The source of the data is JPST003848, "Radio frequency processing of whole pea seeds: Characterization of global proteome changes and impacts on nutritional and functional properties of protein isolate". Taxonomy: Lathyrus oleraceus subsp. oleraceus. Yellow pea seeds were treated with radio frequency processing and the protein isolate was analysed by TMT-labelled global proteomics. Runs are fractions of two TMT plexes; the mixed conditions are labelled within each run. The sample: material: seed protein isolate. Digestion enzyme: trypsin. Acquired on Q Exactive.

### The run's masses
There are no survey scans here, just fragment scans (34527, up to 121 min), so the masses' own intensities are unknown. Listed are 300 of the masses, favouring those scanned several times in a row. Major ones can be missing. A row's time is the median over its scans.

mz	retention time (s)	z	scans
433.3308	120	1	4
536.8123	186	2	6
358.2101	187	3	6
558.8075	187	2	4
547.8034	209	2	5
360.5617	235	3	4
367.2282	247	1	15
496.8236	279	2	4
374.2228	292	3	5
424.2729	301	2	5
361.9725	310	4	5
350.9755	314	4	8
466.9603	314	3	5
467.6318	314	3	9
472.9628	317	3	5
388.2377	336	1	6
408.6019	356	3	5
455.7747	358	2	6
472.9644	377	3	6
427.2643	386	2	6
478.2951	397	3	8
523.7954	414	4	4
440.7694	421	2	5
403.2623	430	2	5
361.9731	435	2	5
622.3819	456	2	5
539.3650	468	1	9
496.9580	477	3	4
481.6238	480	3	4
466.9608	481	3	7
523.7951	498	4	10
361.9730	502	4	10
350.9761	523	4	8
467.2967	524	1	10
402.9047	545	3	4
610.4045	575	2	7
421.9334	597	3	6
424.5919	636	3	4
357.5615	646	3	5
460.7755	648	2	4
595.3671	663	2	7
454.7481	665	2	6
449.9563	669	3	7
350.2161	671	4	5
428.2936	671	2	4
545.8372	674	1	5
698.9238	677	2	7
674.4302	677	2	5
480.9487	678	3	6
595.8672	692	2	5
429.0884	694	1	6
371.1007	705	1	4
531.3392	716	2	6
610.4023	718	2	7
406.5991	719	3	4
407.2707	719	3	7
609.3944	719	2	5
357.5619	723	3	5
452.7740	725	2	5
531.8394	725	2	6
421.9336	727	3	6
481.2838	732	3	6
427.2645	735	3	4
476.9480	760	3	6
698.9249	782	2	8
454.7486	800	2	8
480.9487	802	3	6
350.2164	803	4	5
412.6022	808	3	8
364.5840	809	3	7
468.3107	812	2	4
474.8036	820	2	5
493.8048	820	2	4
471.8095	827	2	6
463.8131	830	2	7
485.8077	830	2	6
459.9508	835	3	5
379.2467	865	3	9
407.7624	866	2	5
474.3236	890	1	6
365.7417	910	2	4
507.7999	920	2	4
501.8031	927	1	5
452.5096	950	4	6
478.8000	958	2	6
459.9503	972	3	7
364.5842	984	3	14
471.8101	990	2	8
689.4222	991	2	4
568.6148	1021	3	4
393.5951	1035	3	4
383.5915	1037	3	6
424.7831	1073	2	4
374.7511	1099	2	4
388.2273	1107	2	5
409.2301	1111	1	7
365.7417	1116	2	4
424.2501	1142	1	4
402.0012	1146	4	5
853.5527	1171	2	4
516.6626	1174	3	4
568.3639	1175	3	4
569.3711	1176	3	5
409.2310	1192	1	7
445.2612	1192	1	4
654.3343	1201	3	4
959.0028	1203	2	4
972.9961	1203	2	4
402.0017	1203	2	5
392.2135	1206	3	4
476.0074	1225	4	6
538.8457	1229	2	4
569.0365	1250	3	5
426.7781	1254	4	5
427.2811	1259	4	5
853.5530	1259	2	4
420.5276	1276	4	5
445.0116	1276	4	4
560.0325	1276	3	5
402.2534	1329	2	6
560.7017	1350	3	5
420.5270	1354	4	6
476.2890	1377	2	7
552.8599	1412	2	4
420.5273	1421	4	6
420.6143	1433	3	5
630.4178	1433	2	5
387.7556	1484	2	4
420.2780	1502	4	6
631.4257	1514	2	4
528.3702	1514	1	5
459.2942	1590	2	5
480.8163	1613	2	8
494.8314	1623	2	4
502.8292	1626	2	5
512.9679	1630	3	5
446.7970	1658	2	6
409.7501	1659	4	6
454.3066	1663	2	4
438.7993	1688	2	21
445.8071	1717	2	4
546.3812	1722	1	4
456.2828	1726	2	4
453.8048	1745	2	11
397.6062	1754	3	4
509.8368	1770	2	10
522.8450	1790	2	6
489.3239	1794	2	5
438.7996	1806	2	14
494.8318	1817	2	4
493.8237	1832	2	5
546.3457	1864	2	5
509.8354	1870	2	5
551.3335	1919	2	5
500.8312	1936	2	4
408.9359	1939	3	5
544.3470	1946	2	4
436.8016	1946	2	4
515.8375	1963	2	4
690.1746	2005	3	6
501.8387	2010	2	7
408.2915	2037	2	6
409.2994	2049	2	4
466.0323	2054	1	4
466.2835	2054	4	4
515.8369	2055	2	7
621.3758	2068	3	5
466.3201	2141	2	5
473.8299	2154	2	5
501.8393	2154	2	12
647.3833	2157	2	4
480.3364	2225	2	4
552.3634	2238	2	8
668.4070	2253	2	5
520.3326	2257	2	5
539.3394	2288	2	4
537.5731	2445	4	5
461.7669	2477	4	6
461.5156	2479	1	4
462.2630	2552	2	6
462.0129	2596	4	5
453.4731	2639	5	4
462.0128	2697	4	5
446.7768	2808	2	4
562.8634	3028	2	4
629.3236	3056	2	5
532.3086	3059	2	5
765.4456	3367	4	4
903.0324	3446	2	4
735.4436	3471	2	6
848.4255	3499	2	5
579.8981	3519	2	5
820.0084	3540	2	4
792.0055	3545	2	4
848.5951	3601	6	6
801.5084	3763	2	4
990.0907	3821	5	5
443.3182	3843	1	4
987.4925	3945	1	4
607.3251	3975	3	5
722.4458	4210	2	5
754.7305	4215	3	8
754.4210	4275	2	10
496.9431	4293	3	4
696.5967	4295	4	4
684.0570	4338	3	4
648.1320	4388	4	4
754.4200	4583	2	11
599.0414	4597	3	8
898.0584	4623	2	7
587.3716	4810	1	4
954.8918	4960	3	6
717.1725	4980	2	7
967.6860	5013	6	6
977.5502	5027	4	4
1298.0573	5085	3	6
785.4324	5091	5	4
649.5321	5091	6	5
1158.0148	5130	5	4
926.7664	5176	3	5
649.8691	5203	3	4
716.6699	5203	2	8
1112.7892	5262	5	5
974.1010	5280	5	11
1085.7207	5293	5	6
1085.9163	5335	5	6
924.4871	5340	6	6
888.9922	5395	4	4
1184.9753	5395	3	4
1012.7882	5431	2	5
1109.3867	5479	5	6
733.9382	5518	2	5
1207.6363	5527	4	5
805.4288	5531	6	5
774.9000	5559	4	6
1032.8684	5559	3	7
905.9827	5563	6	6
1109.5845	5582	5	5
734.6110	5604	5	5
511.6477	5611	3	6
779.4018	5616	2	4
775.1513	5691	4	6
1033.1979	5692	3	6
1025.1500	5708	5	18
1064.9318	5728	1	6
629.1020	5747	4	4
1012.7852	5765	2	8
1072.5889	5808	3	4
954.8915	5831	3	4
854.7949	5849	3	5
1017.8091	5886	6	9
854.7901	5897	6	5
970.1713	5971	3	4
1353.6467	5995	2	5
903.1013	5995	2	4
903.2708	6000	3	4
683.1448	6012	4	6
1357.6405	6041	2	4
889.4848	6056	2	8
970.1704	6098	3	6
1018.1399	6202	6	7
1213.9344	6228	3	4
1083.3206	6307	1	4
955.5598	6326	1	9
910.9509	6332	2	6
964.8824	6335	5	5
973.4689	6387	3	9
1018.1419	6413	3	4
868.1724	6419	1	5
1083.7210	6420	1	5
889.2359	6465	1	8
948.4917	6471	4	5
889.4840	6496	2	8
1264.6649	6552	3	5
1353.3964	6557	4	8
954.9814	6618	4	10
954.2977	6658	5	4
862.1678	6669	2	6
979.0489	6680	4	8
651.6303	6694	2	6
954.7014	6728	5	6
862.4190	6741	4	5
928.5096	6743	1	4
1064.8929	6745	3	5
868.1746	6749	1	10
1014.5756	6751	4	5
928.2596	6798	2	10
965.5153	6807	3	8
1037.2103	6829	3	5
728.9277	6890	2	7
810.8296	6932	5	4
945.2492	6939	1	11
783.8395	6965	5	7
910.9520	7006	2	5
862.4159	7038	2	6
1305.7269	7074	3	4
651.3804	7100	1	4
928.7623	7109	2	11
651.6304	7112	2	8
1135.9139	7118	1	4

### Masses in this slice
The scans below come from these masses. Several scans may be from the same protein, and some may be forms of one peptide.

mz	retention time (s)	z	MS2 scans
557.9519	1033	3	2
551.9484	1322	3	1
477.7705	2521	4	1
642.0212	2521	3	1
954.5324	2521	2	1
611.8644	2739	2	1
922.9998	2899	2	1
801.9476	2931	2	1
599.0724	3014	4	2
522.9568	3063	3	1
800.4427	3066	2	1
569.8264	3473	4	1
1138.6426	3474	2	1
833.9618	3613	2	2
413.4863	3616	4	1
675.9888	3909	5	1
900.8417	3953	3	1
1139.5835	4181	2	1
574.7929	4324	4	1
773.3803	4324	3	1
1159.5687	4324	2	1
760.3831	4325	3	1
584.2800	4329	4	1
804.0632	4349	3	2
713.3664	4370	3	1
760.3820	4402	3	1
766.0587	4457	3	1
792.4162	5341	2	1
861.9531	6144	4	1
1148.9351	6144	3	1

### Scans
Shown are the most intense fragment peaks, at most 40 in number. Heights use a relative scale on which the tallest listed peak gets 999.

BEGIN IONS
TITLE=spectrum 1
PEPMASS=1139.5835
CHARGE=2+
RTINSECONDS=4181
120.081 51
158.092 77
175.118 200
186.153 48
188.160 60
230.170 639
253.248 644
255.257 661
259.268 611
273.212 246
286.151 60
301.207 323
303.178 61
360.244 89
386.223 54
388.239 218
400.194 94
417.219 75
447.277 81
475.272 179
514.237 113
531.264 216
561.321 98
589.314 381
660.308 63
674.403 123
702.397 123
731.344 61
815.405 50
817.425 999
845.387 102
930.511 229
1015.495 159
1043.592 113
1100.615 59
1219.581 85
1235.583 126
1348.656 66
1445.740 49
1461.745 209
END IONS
Likeliest peptide: unidentified

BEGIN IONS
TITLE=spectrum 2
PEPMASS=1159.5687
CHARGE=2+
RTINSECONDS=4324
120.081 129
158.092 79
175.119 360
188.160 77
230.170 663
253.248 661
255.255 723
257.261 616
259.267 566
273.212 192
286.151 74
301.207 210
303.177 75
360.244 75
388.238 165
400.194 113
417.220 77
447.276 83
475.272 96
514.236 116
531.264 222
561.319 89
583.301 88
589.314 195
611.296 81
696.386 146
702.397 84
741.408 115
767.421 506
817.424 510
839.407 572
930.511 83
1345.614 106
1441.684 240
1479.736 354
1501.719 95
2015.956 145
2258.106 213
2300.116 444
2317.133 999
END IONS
Likeliest peptide: (tmt)-ASSNLDLFGFGINAENNQR with a sodium ion in place of a proton (+21.982 Da) (unlocalised) (0.90)
Protein: a variant or close relative of Vicilin (P13918)
Peak assignments:
imm(F): 120.081
y1-NH3: 158.092
y1: 175.119
intact tag: 230.170
a1: 273.212
y2-NH3: 286.151
b1: 301.207
y2: 303.177
a2: 360.244
b2: 388.238
y3-NH3: 400.194
y3: 417.220
a3: 447.276
b3: 475.272
y4-NH3: 514.236
y4: 531.264
a4: 561.319
b4: 589.314
b5: 702.397
b6: 839.407
y13: 1479.736
b17: 2015.956

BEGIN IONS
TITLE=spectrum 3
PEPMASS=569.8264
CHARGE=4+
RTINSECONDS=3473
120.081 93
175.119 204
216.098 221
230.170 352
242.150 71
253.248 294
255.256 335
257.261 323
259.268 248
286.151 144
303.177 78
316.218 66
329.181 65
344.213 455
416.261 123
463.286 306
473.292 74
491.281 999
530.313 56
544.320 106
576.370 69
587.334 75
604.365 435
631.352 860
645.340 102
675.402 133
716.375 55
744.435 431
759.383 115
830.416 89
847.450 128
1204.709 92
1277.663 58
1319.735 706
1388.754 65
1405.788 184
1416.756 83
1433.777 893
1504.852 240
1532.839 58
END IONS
Likeliest peptide: (tmt)-NFLAGDK(tmt)DNVISQIQR (0.99)
Protein: a variant or close relative of Vicilin (P13918)
Peak assignments:
imm(F): 120.081
y1: 175.119
SQ internal: 216.098
intact tag: 230.170
QI internal: 242.150
y2-NH3: 286.151
y2: 303.177
a1: 316.218
ISQ internal: 329.181
b1: 344.213
y3: 416.261
a2: 463.286
DK(tmt) internal: 473.292
b2: 491.281
GDK(tmt) internal: 530.313
y4: 544.320
a3: 576.370
b3-NH3: 587.334
b3: 604.365
y5: 631.352
GDK(tmt)D internal: 645.340
b4: 675.402
y6: 744.435
b6-NH3: 830.416
b6: 847.450
b7: 1204.709
b8: 1319.735
a9: 1405.788
b9-NH3: 1416.756
b9: 1433.777
a10: 1504.852
b10: 1532.839

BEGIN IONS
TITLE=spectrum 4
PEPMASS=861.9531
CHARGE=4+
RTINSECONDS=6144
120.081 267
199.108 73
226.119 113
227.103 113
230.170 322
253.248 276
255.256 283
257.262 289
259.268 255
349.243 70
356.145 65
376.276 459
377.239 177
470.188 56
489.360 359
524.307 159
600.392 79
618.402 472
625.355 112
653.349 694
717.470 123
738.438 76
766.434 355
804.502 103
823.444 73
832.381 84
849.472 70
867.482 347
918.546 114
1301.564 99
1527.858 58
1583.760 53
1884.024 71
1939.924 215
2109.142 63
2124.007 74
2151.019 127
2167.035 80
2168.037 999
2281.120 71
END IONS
Likeliest peptide: (tmt)-FFEITPEENPQLQDLDIFVNSVEIK(tmt) plus a sodium ion in place of a proton (+21.982 Da), site not determined (0.90)
Protein: a variant or close relative of Vicilin (P13918)
Peak assignments:
imm(F): 120.081
TP internal: 199.108
PQ internal: 226.119
PE internal: 227.103
intact tag: 230.170
a1: 349.243
PEE internal: 356.145
y1: 376.276
b1: 377.239
PEEN internal: 470.188
y2: 489.360
b2: 524.307
y3-H2O: 600.392
y3: 618.402
a3: 625.355
b3: 653.349
y4: 717.470
a4: 738.438
b4: 766.434
y5: 804.502
b5-H2O: 849.472
b5: 867.482
y6: 918.546
y11: 1527.858
y14: 1884.024
y16: 2109.142
b16-NH3: 2151.019
b16: 2168.037
b17: 2281.120

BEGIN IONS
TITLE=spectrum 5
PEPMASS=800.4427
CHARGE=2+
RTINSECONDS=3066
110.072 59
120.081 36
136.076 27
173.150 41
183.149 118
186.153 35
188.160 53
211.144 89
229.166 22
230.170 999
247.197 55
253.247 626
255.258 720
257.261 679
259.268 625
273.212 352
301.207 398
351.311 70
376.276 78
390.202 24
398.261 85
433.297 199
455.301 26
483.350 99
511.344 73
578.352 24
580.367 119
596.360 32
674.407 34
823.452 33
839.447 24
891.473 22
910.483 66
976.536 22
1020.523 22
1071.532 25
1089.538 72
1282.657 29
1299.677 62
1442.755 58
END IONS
Likeliest peptide: not identified

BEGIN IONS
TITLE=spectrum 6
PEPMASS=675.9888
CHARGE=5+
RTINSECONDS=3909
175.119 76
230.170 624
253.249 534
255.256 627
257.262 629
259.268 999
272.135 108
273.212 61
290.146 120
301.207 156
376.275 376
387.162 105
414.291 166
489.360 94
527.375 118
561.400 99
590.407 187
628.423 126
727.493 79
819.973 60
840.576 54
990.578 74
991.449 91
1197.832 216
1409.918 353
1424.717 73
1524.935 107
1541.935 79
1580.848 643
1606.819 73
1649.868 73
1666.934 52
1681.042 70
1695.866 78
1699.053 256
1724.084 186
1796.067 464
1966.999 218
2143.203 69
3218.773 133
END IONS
Likeliest peptide: (tmt)-AILTVLK(tmt)PDDRN(deam)SFNLEREDTIK(tmt) (0.50); (tmt)-AILTVLK(tmt)PDDRNSFN(deam)LEREDTIK(tmt) (0.40); (tmt)-AILTVLK(tmt)PDDRNSFNLEREDTIK(tmt) as its M+1 isotope (0.05)
Protein: a variant or close relative of Vicilin (P13918)
Peak assignments (best match):
intact tag: 230.170
DR internal: 272.135
a1: 273.212
b1: 301.207
y1: 376.275
DDR internal: 387.162
b2: 414.291
y2: 489.360
b3: 527.375
y3: 590.407
b4: 628.423
b5: 727.493
b6: 840.576
y6: 990.578
b7: 1197.832
b9: 1409.918
b10: 1524.935
y11: 1580.848
b11: 1681.042
y12: 1695.866
b12: 1796.067
y14: 1966.999

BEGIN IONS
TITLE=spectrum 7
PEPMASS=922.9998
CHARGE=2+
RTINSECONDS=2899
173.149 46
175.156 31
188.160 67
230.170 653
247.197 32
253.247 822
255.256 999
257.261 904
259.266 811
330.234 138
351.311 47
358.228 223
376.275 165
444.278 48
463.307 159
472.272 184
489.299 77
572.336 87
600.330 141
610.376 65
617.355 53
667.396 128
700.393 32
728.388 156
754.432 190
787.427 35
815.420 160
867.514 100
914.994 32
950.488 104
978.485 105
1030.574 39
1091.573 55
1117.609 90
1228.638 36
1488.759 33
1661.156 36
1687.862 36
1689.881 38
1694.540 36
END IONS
Likeliest peptide: (tmt)-QNQQSYLSGFSK(tmt) (0.99)
Protein: a variant or close relative of Vicilin (P13918)
Peak assignments:
intact tag: 230.170
a1: 330.234
b1: 358.228
y1: 376.275
a2: 444.278
y2: 463.307
b2: 472.272
a3: 572.336
b3: 600.330
y3: 610.376
y4: 667.396
a4: 700.393
b4: 728.388
y5: 754.432
a5: 787.427
b5: 815.420
y6: 867.514
a6: 950.488
b6: 978.485
y7: 1030.574
b7: 1091.573
y8: 1117.609
y9-NH3: 1228.638

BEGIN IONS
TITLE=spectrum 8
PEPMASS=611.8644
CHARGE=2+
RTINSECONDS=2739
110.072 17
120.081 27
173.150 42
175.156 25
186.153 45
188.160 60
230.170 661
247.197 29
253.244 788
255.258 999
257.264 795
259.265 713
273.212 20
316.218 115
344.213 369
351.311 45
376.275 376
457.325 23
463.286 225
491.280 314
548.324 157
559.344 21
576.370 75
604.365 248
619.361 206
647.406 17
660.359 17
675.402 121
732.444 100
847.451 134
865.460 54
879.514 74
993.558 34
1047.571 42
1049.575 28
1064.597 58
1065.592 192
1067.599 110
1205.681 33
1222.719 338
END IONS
Relative to scan 3, the neutral mass is about 1053.56 Da lighter. Shared peaks include that scan's b1, b2, b3, b4 and b6.
Likeliest peptide: (tmt)-NFLAGDK(tmt) (0.98)
Protein: a variant or close relative of Vicilin (P13918)
Peak assignments:
imm(F): 120.081
intact tag: 230.170
a1: 316.218
b1: 344.213
y1: 376.275
a2: 463.286
b2: 491.280
y3: 548.324
a3: 576.370
b3: 604.365
y4: 619.361
a4: 647.406
b4: 675.402
y5: 732.444
b6: 847.451
y6: 879.514
precursor: 1222.719

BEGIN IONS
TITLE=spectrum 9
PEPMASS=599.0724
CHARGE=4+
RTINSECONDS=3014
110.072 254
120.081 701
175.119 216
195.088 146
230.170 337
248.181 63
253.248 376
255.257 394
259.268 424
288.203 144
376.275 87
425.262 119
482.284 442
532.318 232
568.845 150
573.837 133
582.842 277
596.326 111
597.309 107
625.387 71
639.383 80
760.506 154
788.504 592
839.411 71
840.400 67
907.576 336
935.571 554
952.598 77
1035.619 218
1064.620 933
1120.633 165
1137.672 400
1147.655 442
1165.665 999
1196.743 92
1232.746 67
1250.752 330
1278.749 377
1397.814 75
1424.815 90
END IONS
Likeliest peptide: (tmt)-SNK(tmt)FQTLFENEN(deam)GHIR (0.75); (tmt)-SNK(tmt)FQTLFEN(deam)ENGHIR (0.05); another sequence or form (0.20)
Protein: Vicilin (P13918)
Peak assignments (best match):
imm(H): 110.072
imm(F): 120.081
y1: 175.119
GH internal: 195.088
intact tag: 230.170
y2: 288.203
y3: 425.262
y4: 482.284
b5 2+: 532.318
b6-H2O 2+: 573.837
b6 2+: 582.842
y5: 597.309
b7 2+: 639.383
a3: 760.506
b3: 788.504
y7: 840.400
a4: 907.576
b4: 935.571
b6-NH3: 1147.655

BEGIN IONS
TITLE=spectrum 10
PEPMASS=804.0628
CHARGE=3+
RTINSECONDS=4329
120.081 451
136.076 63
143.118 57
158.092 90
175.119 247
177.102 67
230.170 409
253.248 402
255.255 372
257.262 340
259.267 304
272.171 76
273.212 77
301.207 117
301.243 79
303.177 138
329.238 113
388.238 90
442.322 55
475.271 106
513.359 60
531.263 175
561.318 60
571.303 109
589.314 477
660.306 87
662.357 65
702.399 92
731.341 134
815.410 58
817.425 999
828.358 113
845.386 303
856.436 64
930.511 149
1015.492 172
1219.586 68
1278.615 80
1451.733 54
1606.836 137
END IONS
Compared with scan 2, the neutral mass is about 92.04 Da heavier. Recurring here: scan 2's b1, b2, b3, b4 and b5.
Likeliest peptide: (tmt)-ASSNLDLFGFGINAENNQRN (0.90)
Protein: a variant or close relative of Vicilin (P13918)
Peak assignments:
imm(F): 120.081
intact tag: 230.170
a1: 273.212
b1: 301.207
b2: 388.238
b3: 475.271
y4: 531.263
a4: 561.318
b4-H2O: 571.303
b4: 589.314
b5: 702.399
b6: 817.425
y7-NH3: 828.358
y7: 845.386
b7: 930.511

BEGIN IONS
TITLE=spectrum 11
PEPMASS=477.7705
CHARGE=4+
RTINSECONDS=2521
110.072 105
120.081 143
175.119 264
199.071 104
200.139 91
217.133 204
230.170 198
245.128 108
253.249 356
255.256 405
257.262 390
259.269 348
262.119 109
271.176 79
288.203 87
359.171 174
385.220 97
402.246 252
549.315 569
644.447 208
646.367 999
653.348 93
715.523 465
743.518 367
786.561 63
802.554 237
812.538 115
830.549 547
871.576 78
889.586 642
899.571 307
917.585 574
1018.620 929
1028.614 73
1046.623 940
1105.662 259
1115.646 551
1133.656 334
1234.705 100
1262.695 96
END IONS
Likeliest peptide: (tmt)-K(tmt)GVSSESEPFNLR (0.99)
Protein: a variant or close relative of Vicilin (P13918)
Peak assignments:
imm(F): 120.081
y1: 175.119
PF-CO internal: 217.133
intact tag: 230.170
PF internal: 245.128
FN internal: 262.119
y2-NH3: 271.176
y2: 288.203
PFN internal: 359.171
y3-NH3: 385.220
y3: 402.246
y4: 549.315
b2: 644.447
y5: 646.367
a3: 715.523
b3: 743.518
a4: 802.554
b4-H2O: 812.538
b4: 830.549
a5: 889.586
b5-H2O: 899.571
b5: 917.585
b6-H2O: 1028.614
b6: 1046.623
a7: 1105.662
b7-H2O: 1115.646
b7: 1133.656
a8: 1234.705
b8: 1262.695

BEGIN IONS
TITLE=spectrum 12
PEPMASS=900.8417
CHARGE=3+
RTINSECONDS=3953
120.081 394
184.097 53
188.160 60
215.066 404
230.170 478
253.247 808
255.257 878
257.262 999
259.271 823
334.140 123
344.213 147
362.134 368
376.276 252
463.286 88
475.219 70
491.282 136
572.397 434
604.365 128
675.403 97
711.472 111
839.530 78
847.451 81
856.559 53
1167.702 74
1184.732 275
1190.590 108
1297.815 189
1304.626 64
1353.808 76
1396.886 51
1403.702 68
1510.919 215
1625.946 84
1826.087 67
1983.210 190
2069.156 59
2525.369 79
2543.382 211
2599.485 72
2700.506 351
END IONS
Compared with scan 3, this peptide measures about 424.23 Da heavier. Recurring here: that scan's b1, b2, b3, b4 and b6.
Likeliest peptide: (tmt)-NFLAGDK(succ)DNVISQIQRPVK(tmt) (0.90)
Protein: a variant or close relative of Vicilin (P13918)
Peak assignments:
imm(F): 120.081
intact tag: 230.170
b1: 344.213
y1: 376.276
a2: 463.286
b2: 491.282
y3: 572.397
b3: 604.365
b4: 675.403
y4-NH3: 711.472
y5-NH3: 839.530
b6: 847.451
y5: 856.559
y8-NH3: 1167.702
y8: 1184.732
b8: 1190.590
y9: 1297.815
b9: 1304.626
y10: 1396.886
b10: 1403.702
y11: 1510.919
y12: 1625.946
precursor: 2700.506

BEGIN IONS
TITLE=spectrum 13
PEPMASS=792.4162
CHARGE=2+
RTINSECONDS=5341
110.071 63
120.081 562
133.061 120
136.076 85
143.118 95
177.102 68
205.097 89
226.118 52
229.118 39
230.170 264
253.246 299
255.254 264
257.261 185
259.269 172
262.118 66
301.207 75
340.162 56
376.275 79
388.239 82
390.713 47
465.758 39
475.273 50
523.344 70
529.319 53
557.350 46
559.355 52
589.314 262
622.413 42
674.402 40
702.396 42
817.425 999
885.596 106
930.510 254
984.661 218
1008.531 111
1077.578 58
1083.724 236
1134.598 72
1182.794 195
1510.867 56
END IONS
Compared with scan 10, this peptide measures about 826.35 Da lighter. The peaks in common include that scan's b1, b2, b3, b4, b5, b6 and b7.
Likeliest peptide: (tmt)-ASSNLDLFGFGIN (0.99)
Protein: a variant or close relative of Vicilin (P13918)
Peak assignments:
imm(F): 120.081
y1: 133.061
FG-CO internal: 177.102
FG internal: 205.097
y2-NH3: 229.118
intact tag: 230.170
GFG internal: 262.118
b1: 301.207
b2: 388.239
b3: 475.273
b4: 589.314
a5: 674.402
b5: 702.396
b6: 817.425
b7: 930.510
b8: 1077.578
b9: 1134.598

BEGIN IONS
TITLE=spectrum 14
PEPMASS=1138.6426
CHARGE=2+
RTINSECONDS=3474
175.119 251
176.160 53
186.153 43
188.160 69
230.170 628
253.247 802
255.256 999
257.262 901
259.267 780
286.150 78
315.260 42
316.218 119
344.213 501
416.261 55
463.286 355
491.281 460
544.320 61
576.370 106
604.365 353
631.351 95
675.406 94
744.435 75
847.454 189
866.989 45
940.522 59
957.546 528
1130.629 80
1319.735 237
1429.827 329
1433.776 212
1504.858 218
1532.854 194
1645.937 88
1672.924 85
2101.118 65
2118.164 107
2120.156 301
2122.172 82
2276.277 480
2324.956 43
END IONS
The same neutral mass as scan 3, at another charge and at about the same time. Recurring here: scan 3's b8, b9, b10, y1, y3, y4, y5 and y6.
Likeliest peptide: (tmt)-NFLAGDK(tmt)DNVISQIQR (0.99)
Protein: a variant or close relative of Vicilin (P13918)
Peak assignments:
y1: 175.119
intact tag: 230.170
y2-NH3: 286.150
a1: 316.218
b1: 344.213
y3: 416.261
a2: 463.286
b2: 491.281
y4: 544.320
a3: 576.370
b3: 604.365
y5: 631.351
b4: 675.406
y6: 744.435
b6: 847.454
b12 2+: 866.989
y8-NH3: 940.522
y8: 957.546
b8: 1319.735
y10: 1429.827
b9: 1433.776
a10: 1504.858
b10: 1532.854
b11: 1645.937
y13: 1672.924
precursor: 2276.277

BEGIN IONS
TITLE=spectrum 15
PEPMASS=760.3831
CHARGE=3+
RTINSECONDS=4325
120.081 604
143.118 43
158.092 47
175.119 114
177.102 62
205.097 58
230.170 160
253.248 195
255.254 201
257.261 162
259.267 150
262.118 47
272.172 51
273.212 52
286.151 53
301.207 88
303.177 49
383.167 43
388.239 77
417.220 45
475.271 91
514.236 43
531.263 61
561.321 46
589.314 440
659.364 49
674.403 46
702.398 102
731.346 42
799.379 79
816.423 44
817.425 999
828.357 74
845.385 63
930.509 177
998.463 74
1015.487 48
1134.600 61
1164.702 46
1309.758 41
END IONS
Likeliest peptide: no reliable match

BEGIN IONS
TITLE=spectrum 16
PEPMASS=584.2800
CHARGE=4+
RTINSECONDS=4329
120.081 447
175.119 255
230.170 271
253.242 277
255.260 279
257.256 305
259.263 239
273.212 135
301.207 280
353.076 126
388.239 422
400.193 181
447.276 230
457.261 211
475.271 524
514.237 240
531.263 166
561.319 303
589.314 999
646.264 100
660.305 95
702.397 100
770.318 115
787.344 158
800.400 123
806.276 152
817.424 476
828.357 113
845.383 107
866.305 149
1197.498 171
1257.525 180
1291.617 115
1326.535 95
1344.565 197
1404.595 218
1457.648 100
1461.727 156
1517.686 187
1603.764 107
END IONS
Likeliest peptide: no confident match

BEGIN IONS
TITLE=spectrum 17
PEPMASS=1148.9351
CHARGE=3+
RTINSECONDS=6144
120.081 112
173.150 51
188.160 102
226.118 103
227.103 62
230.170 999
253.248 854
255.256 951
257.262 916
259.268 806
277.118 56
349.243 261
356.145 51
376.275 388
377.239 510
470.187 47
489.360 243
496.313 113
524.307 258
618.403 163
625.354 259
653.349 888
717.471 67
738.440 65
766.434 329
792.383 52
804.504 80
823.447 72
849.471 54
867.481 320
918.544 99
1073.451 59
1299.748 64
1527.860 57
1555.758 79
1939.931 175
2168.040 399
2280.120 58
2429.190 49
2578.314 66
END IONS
The same neutral mass as scan 4, in a different charge state and at about the same time. Shared peaks include that scan's b16, y1, y2, y3, y4, y5, y6 and y11.
Likeliest peptide: (tmt)-FFEITPEENPQLQDLDIFVNSVEIK(tmt) + a sodium ion in place of a proton (+21.982 Da) (site open) (0.90)
Protein: a variant or close relative of Vicilin (P13918)
Peak assignments:
imm(F): 120.081
PQ internal: 226.118
PE internal: 227.103
intact tag: 230.170
FE internal: 277.118
a1: 349.243
PEE internal: 356.145
y1: 376.275
b1: 377.239
PEEN internal: 470.187
y2: 489.360
a2: 496.313
b2: 524.307
y3: 618.403
a3: 625.354
b3: 653.349
y4: 717.471
a4: 738.440
b4: 766.434
y5: 804.504
b5-H2O: 849.471
b5: 867.481
y6: 918.544
y11: 1527.860
b16: 2168.040
y20: 2578.314

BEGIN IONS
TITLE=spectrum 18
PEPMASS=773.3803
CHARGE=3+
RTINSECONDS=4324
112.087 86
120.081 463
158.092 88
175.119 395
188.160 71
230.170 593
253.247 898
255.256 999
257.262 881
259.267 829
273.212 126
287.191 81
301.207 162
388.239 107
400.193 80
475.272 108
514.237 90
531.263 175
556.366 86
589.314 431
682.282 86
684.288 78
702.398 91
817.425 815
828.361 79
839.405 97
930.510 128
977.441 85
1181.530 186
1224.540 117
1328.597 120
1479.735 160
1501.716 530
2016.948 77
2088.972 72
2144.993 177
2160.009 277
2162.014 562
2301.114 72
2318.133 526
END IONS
The same neutral mass and time as scan 2, whose b2, b3, b4, b5, b6, y4 and y13 recur. So it is probably the same peptide, although on its own this scan gives no match.
Likeliest peptide: none found

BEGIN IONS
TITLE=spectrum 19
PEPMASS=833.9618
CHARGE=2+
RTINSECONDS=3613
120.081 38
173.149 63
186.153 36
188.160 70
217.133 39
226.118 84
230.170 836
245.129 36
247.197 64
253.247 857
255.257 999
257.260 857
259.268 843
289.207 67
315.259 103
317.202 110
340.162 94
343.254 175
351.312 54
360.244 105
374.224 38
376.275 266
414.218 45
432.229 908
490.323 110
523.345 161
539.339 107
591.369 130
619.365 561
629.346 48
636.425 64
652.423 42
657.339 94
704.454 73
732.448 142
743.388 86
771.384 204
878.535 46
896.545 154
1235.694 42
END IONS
Likeliest peptide: (tmt)-SDPQNP(ox)FIFK(tmt) (0.70); another sequence or form (0.30)
Protein: Vicilin (P13918), if the peptide is right
Peak assignments:
imm(F): 120.081
intact tag: 230.170
a1: 289.207
b1: 317.202
PQN internal: 340.162
y1: 376.275
b2-H2O: 414.218
b2: 432.229
y2: 523.345
a4: 629.346
y3: 636.425
b4: 657.339
a5: 743.388
b5: 771.384
y5: 896.545
y8: 1235.694

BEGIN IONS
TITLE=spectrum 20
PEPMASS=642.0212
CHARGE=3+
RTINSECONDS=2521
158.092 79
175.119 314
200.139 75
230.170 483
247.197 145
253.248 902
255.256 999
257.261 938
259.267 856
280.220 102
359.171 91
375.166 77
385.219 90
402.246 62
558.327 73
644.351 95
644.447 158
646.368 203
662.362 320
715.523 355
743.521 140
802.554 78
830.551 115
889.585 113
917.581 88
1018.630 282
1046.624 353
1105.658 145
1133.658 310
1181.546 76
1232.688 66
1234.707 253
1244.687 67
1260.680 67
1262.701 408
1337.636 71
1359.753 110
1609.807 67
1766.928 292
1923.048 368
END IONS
Relative to scan 11, the neutral mass is about 15.99 Da heavier. Recurring here: that scan's b3, b4, b5, b6, b7, b8, y1 and y3. Moved by the same mass: that scan's y5 to 662.362.
Likeliest peptide: (tmt)-K(tmt)GVSSESEP(ox)FNLR (0.75); another sequence or form (0.25)
Protein: a variant or close relative of Vicilin (P13918), if the peptide is right
Peak assignments:
y1-NH3: 158.092
y1: 175.119
intact tag: 230.170
P(ox)FN internal: 375.166
y3-NH3: 385.219
y3: 402.246
b7-H2O 2+: 558.327
b2: 644.447
y5: 662.362
a3: 715.523
b3: 743.521
a4: 802.554
b4: 830.551
a5: 889.585
b5: 917.581
a6: 1018.630
b6: 1046.624
a7: 1105.658
b7: 1133.658
y10: 1181.546
a8: 1234.707
b8-H2O: 1244.687
b8: 1262.701
y12: 1337.636

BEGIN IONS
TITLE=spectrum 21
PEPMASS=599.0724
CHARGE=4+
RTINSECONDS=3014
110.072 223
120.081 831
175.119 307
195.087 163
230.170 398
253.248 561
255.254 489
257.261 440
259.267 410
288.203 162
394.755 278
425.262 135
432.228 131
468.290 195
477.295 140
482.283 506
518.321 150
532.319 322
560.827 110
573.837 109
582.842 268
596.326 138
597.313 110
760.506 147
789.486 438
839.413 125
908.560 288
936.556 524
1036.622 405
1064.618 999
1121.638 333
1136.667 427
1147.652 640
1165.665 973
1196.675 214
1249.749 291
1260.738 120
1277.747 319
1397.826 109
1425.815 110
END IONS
Likeliest peptide: (tmt)-SN(deam)K(tmt)FQTLFENENGHIR (0.85); (tmt)-SNK(tmt)FQ(deam)TLFENENGHIR (0.05)
Protein: Vicilin (P13918)
Peak assignments (best match):
imm(H): 110.072
imm(F): 120.081
y1: 175.119
GH internal: 195.087
intact tag: 230.170
y2: 288.203
y3: 425.262
b2: 432.228
y4: 482.283
y5: 596.326
b3: 789.486
y7: 839.413
a4: 908.560
b4: 936.556
a5: 1036.622
b5: 1064.618
b6-H2O: 1147.652
b6: 1165.665
b7-H2O: 1260.738
a8: 1397.826
b8: 1425.815

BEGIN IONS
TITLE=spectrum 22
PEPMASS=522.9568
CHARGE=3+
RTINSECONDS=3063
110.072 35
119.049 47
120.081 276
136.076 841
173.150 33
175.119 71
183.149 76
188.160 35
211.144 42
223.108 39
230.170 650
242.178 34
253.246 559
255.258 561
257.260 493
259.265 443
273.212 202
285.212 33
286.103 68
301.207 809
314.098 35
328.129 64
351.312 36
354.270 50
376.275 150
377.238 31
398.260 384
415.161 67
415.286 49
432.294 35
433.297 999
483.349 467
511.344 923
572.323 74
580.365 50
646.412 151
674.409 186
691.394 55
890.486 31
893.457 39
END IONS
Likeliest peptide: (tmt)-APIYSN(-nh3)EFGK(tmt) (0.75); another sequence or form (0.25)
Protein: a variant or close relative of Vicilin (P13918), if the peptide is right
Peak assignments:
imm(F): 120.081
imm(Y): 136.076
PI-CO internal: 183.149
PI internal: 211.144
intact tag: 230.170
a1: 273.212
b1: 301.207
SN(-nh3)E internal: 314.098
y1: 376.275
b2: 398.260
y2-H2O: 415.286
y2: 433.297
a3: 483.349
b3: 511.344
y3: 580.365
a4: 646.412
b4: 674.409
y4-H2O: 691.394
y6: 893.457

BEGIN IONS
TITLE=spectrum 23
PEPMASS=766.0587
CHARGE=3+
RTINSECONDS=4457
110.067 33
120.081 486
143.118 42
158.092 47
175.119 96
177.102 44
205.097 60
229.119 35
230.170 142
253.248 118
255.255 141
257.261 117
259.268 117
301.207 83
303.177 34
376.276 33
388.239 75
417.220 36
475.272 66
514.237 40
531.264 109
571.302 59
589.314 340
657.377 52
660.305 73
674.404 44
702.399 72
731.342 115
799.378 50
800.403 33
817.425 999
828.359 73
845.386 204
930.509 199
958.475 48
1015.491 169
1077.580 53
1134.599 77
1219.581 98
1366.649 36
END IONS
Relative to scan 2, this peptide measures about 21.97 Da lighter. Shared peaks include that scan's b2, b3, b4, b5, y1, y2, y3 and y4. Moved by the same mass: scan 2's b6 to 817.425.
Likeliest peptide: (tmt)-ASSNLDLFGFGINAENNQR (0.99)
Protein: a variant or close relative of Vicilin (P13918)
Peak assignments:
imm(F): 120.081
y1-NH3: 158.092
y1: 175.119
FG-CO internal: 177.102
FG internal: 205.097
LD internal: 229.119
intact tag: 230.170
b1: 301.207
y2: 303.177
b2: 388.239
y3: 417.220
b3: 475.272
y4-NH3: 514.237
y4: 531.264
b4-H2O: 571.302
b4: 589.314
y5: 660.305
a5: 674.404
b5: 702.399
y6: 731.342
b6-NH3: 800.403
b6: 817.425
y7-NH3: 828.359
y7: 845.386
b7: 930.509
y8: 958.475
y9: 1015.491
b8: 1077.580
b9: 1134.599
y11: 1219.581
y12: 1366.649

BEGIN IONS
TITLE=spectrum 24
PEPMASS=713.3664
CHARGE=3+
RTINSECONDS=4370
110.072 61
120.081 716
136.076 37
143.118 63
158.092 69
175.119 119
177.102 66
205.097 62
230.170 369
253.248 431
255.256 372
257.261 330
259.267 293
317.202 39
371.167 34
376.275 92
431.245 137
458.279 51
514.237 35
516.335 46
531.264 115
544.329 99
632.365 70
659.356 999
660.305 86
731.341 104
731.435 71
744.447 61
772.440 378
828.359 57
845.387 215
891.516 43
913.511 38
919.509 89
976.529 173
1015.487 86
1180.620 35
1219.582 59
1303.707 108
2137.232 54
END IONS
Against scan 23, the neutral mass is about 158.08 Da lighter. The peaks in common include scan 23's y1, y4, y5, y6, y7, y9 and y11. Moved by the same mass: scan 23's b3 to 317.202 (b1 here), b4 to 431.245 (b2 here), b5 to 544.329 (b3 here), b6 to 659.356 (b4 here), b7 to 772.440 (b5 here).
Likeliest peptide: (tmt)-SNLDLFGFGINAENNQR (0.99)
Protein: a variant or close relative of Vicilin (P13918)
Peak assignments:
imm(F): 120.081
y1-NH3: 158.092
y1: 175.119
FG-CO internal: 177.102
FG internal: 205.097
intact tag: 230.170
b1: 317.202
b2: 431.245
y4-NH3: 514.237
a3: 516.335
y4: 531.264
b3: 544.329
b4: 659.356
y5: 660.305
y6: 731.341
a5: 744.447
b5: 772.440
y7-NH3: 828.359
y7: 845.387
a6: 891.516
b6: 919.509
b7: 976.529
y9: 1015.487
b9: 1180.620
y11: 1219.582

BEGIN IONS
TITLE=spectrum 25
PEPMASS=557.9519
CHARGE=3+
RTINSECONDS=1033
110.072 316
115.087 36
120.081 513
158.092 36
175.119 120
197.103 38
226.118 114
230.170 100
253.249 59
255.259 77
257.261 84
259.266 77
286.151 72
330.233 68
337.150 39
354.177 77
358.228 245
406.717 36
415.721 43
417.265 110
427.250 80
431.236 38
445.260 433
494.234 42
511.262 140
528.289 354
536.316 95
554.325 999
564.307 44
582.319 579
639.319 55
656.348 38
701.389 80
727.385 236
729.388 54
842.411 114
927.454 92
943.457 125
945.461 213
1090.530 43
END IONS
Likeliest peptide: (tmt)-QSHFTDAQPQQR (0.99)
Protein: a variant or close relative of Vicilin (P13918)
Peak assignments:
imm(H): 110.072
imm(F): 120.081
y1-NH3: 158.092
y1: 175.119
QP internal: 226.118
intact tag: 230.170
y2-NH3: 286.151
a1: 330.233
QPQ internal: 354.177
b1: 358.228
b5-H2O 2+: 406.717
b5 2+: 415.721
a2: 417.265
b2-H2O: 427.250
y3: 431.236
b2: 445.260
y4-NH3: 511.262
y4: 528.289
a3: 554.325
b3-H2O: 564.307
b3: 582.319
y5-NH3: 639.319
y5: 656.348
a4: 701.389
y6: 727.385
b4: 729.388
y7: 842.411
b6-H2O: 927.454
y8: 943.457
b6: 945.461
y9: 1090.530

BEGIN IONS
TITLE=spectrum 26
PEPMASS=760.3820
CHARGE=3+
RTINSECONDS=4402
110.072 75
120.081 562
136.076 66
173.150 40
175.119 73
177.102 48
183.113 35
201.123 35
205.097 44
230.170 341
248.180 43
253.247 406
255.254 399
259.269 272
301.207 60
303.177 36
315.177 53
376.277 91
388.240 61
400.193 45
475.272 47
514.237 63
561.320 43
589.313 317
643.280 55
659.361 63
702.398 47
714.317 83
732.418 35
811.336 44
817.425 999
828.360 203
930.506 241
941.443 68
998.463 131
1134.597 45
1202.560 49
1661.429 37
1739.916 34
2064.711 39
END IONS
Likeliest peptide: (tmt)-ASSNLDLFGFGINAENN(-nh3)QR (0.45); (tmt)-ASSNLDLFGFGINAEN(-nh3)NQR (0.25); another sequence or form (0.30)
Protein: a variant or close relative of Vicilin (P13918), if the peptide is right
Peak assignments (best match):
imm(F): 120.081
y1: 175.119
FG-CO internal: 177.102
FG internal: 205.097
intact tag: 230.170
b1: 301.207
y2: 303.177
b2: 388.240
y3: 400.193
b3: 475.272
y4: 514.237
a4: 561.320
b4: 589.313
y5: 643.280
b5: 702.398
y6: 714.317
y7-NH3: 811.336
b6: 817.425
y7: 828.360
b7: 930.506
y8: 941.443
y9: 998.463
b9: 1134.597
y11: 1202.560

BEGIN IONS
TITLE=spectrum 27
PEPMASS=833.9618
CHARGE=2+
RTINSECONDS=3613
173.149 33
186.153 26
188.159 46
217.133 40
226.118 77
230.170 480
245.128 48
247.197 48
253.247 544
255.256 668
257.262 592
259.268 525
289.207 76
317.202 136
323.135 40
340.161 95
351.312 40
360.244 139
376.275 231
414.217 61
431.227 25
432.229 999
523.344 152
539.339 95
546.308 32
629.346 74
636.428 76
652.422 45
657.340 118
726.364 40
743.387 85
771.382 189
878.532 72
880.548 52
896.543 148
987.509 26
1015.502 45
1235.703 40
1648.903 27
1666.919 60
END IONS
Likeliest peptide: (tmt)-SDPQNP(ox)FIFK(tmt) (0.35); another sequence or form (0.65)
Protein: Vicilin (P13918), if the peptide is right
Peak assignments:
intact tag: 230.170
a1: 289.207
b1: 317.202
PQN internal: 340.161
y1: 376.275
b2-H2O: 414.217
b2: 432.229
y2: 523.344
a4: 629.346
y3: 636.428
b4: 657.340
a5: 743.387
b5: 771.382
y5: 896.543
y8: 1235.703
precursor: 1666.919

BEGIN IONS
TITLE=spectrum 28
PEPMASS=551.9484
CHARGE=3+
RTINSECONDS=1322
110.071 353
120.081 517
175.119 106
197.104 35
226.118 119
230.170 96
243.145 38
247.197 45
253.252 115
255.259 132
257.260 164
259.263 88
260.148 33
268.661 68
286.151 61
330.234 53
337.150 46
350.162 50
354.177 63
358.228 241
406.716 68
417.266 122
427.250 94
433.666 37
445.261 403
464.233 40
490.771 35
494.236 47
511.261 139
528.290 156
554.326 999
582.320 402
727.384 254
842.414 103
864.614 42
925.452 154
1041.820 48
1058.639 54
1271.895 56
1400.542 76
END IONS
Against scan 25, this peptide measures about 18.01 Da lighter. Recurring here: that scan's b1, b2, b3, y1, y4, y6 and y7. Shifted by that mass, divided by the ion's charge: scan 25's b5 2+ to 406.716, y8 to 925.452.
Likeliest peptide: (tmt)-QSHFT(-h2o)DAQPQQR (0.90)
Protein: a variant or close relative of Vicilin (P13918)
Peak assignments:
imm(H): 110.071
imm(F): 120.081
y1: 175.119
QP internal: 226.118
intact tag: 230.170
y2-NH3: 286.151
a1: 330.234
QPQ internal: 354.177
b1: 358.228
b5 2+: 406.716
a2: 417.266
b2-H2O: 427.250
b2: 445.261
b6 2+: 464.233
y4-NH3: 511.261
y4: 528.290
a3: 554.326
b3: 582.320
y6: 727.384
y7: 842.414
y8: 925.452

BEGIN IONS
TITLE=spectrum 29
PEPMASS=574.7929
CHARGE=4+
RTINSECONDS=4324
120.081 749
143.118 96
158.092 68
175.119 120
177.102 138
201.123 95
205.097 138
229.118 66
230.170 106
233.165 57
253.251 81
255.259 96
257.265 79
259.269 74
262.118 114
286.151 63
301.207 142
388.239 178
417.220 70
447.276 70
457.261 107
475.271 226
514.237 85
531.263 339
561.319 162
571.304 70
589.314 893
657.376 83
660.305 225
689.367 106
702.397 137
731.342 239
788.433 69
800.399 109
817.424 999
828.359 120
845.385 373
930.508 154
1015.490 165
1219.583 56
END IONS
Same neutral mass as scan 23, at another charge, but 2 min earlier. Shared peaks include that scan's y1, y3, y4, y5, y6, y7, y9 and y11.
Likeliest peptide: (tmt)-ASSNLDLFGFGINAENNQR (0.99)
Protein: a variant or close relative of Vicilin (P13918)
Peak assignments:
imm(F): 120.081
y1-NH3: 158.092
y1: 175.119
FG-CO internal: 177.102
LD-CO internal: 201.123
FG internal: 205.097
LD internal: 229.118
intact tag: 230.170
GFG internal: 262.118
y2-NH3: 286.151
b1: 301.207
b2: 388.239
y3: 417.220
a3: 447.276
b3-H2O: 457.261
b3: 475.271
y4-NH3: 514.237
y4: 531.263
a4: 561.319
b4-H2O: 571.304
b4: 589.314
y5: 660.305
b5: 702.397
y6: 731.342
b6-NH3: 800.399
b6: 817.424
y7-NH3: 828.359
y7: 845.385
b7: 930.508
y9: 1015.490
y11: 1219.583

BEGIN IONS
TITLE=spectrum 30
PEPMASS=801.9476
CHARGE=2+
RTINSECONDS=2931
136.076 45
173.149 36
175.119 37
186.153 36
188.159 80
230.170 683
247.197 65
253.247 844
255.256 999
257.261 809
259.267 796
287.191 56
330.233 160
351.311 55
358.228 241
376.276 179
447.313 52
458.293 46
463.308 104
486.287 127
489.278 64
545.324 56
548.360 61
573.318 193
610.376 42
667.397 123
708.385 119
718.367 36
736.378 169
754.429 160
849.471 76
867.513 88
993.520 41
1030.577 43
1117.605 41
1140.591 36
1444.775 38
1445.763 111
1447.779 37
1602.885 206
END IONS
Compared with scan 7, this peptide measures about 242.10 Da lighter. Recurring here: that scan's y1, y2, y3, y4, y5, y6, y7 and y8. Shifted by that mass: that scan's b4 to 486.287 (b2 here), b5 to 573.318 (b3 here), b6 to 736.378 (b4 here), b7 to 849.471 (b5 here).
Likeliest peptide: (tmt)-QQSYLSGFSK(tmt) (0.99)
Protein: a variant or close relative of Vicilin (P13918)
Peak assignments:
imm(Y): 136.076
intact tag: 230.170
a1: 330.233
b1: 358.228
y1: 376.276
a2: 458.293
y2: 463.308
b2: 486.287
a3: 545.324
b3: 573.318
y3: 610.376
y4: 667.397
a4: 708.385
b4-H2O: 718.367
b4: 736.378
y5: 754.429
b5: 849.471
y6: 867.513
b7: 993.520
y7: 1030.577
y8: 1117.605
b8: 1140.591
precursor: 1602.885

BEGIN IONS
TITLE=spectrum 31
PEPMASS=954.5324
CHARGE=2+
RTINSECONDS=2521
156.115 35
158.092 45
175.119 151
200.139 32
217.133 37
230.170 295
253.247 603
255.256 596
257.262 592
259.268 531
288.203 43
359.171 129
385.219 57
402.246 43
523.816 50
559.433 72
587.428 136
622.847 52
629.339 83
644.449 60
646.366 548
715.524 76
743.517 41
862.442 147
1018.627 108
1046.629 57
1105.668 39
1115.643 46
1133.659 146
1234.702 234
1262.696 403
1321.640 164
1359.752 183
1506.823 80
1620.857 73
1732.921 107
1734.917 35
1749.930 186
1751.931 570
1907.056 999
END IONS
The same neutral mass as scan 11, in a different charge state and at about the same time. Shared peaks include that scan's b3, b6, b7, b8, y1, y2, y3 and y5.
Likeliest peptide: (tmt)-K(tmt)GVSSESEPFNLR (0.99)
Protein: a variant or close relative of Vicilin (P13918)
Peak assignments:
y1-NH3: 158.092
y1: 175.119
intact tag: 230.170
y2: 288.203
PFN internal: 359.171
y3-NH3: 385.219
y3: 402.246
b6 2+: 523.816
a1: 559.433
b1: 587.428
b8-H2O 2+: 622.847
y5-NH3: 629.339
b2: 644.449
y5: 646.366
a3: 715.524
b3: 743.517
y7: 862.442
a6: 1018.627
b6: 1046.629
a7: 1105.668
b7-H2O: 1115.643
b7: 1133.659
a8: 1234.702
b8: 1262.696
y12: 1321.640
b9: 1359.752
b10: 1506.823
b11: 1620.857

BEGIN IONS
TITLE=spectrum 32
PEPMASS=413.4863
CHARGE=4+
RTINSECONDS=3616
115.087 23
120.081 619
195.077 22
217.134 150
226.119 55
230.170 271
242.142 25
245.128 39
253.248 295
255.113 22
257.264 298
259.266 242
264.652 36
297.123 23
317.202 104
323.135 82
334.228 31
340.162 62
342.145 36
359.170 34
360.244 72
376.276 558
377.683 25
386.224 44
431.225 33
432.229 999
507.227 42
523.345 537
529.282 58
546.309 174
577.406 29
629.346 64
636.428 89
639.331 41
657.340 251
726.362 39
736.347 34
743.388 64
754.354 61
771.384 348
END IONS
Likeliest peptide: (tmt)-SDPQNPFIFK(tmt) (0.99)
Protein: Vicilin (P13918)
Peak assignments:
imm(F): 120.081
PF-CO internal: 217.134
PQ internal: 226.119
intact tag: 230.170
PF internal: 245.128
b1: 317.202
PQN internal: 340.162
NPF internal: 359.170
y1: 376.276
b2: 432.229
y2: 523.345
b3: 529.282
a4: 629.346
y3: 636.428
b4-H2O: 639.331
b4: 657.340
a5: 743.388
b5-NH3: 754.354
b5: 771.384

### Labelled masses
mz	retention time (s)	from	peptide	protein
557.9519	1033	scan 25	(tmt)-QSHFTDAQPQQR	a variant or close relative of Vicilin (P13918)
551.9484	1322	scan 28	(tmt)-QSHFT(-h2o)DAQPQQR	a variant or close relative of Vicilin (P13918)
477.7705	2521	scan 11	(tmt)-K(tmt)GVSSESEPFNLR	a variant or close relative of Vicilin (P13918)
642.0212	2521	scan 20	(tmt)-K(tmt)GVSSESEP(ox)FNLR (uncertain)	a variant or close relative of Vicilin (P13918), if the peptide is right
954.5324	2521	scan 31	(tmt)-K(tmt)GVSSESEPFNLR	a variant or close relative of Vicilin (P13918)
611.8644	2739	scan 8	(tmt)-NFLAGDK(tmt)	a variant or close relative of Vicilin (P13918)
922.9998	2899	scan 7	(tmt)-QNQQSYLSGFSK(tmt)	a variant or close relative of Vicilin (P13918)
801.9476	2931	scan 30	(tmt)-QQSYLSGFSK(tmt)	a variant or close relative of Vicilin (P13918)
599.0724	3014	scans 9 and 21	(tmt)-SN(deam)K(tmt)FQTLFENENGHIR (site uncertain)	Vicilin (P13918)
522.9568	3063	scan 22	(tmt)-APIYSN(-nh3)EFGK(tmt) (uncertain)	a variant or close relative of Vicilin (P13918), if the peptide is right
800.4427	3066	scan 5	unassigned	-
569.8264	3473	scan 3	(tmt)-NFLAGDK(tmt)DNVISQIQR	a variant or close relative of Vicilin (P13918)
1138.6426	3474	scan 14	(tmt)-NFLAGDK(tmt)DNVISQIQR	a variant or close relative of Vicilin (P13918)
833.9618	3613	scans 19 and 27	(tmt)-SDPQNP(ox)FIFK(tmt) (uncertain)	Vicilin (P13918), if the peptide is right
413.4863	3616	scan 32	(tmt)-SDPQNPFIFK(tmt)	Vicilin (P13918)
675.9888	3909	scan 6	(tmt)-AILTVLK(tmt)PDDRN(deam)SFNLEREDTIK(tmt) (modification uncertain)	a variant or close relative of Vicilin (P13918)
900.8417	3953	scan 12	(tmt)-NFLAGDK(succ)DNVISQIQRPVK(tmt)	a variant or close relative of Vicilin (P13918)
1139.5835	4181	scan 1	unassigned	-
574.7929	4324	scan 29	(tmt)-ASSNLDLFGFGINAENNQR	a variant or close relative of Vicilin (P13918)
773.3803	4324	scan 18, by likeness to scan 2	(tmt)-ASSNLDLFGFGINAENNQR and a sodium ion in place of a proton (+21.982 Da), position not fixed by the fragments	a variant or close relative of Vicilin (P13918)
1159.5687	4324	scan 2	(tmt)-ASSNLDLFGFGINAENNQR plus a sodium ion in place of a proton (+21.982 Da), site not determined	a variant or close relative of Vicilin (P13918)
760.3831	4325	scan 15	unassigned	-
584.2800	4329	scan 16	unassigned	-
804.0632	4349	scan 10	(tmt)-ASSNLDLFGFGINAENNQRN	a variant or close relative of Vicilin (P13918)
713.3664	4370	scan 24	(tmt)-SNLDLFGFGINAENNQR	a variant or close relative of Vicilin (P13918)
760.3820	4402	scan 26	(tmt)-ASSNLDLFGFGINAENN(-nh3)QR (only a guess)	a variant or close relative of Vicilin (P13918), if the peptide is right
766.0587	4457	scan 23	(tmt)-ASSNLDLFGFGINAENNQR	a variant or close relative of Vicilin (P13918)
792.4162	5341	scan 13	(tmt)-ASSNLDLFGFGIN	a variant or close relative of Vicilin (P13918)
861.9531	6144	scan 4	(tmt)-FFEITPEENPQLQDLDIFVNSVEIK(tmt) with a sodium ion in place of a proton (+21.982 Da); the site is not settled	a variant or close relative of Vicilin (P13918)
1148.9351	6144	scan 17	(tmt)-FFEITPEENPQLQDLDIFVNSVEIK(tmt) with a sodium ion in place of a proton (+21.982 Da) (unlocalised)	a variant or close relative of Vicilin (P13918)

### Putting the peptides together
- Scans 2, 3, 4, 6, 7, 8, 9, 10, 11, 12, 13, 14, 17, 21, 23, 24, 25, 28, 29, 30, 31 and 32: 15 peptides of Vicilin (P13918) or of its close relatives. Scans 19, 20, 22, 26 and 27 may belong here too.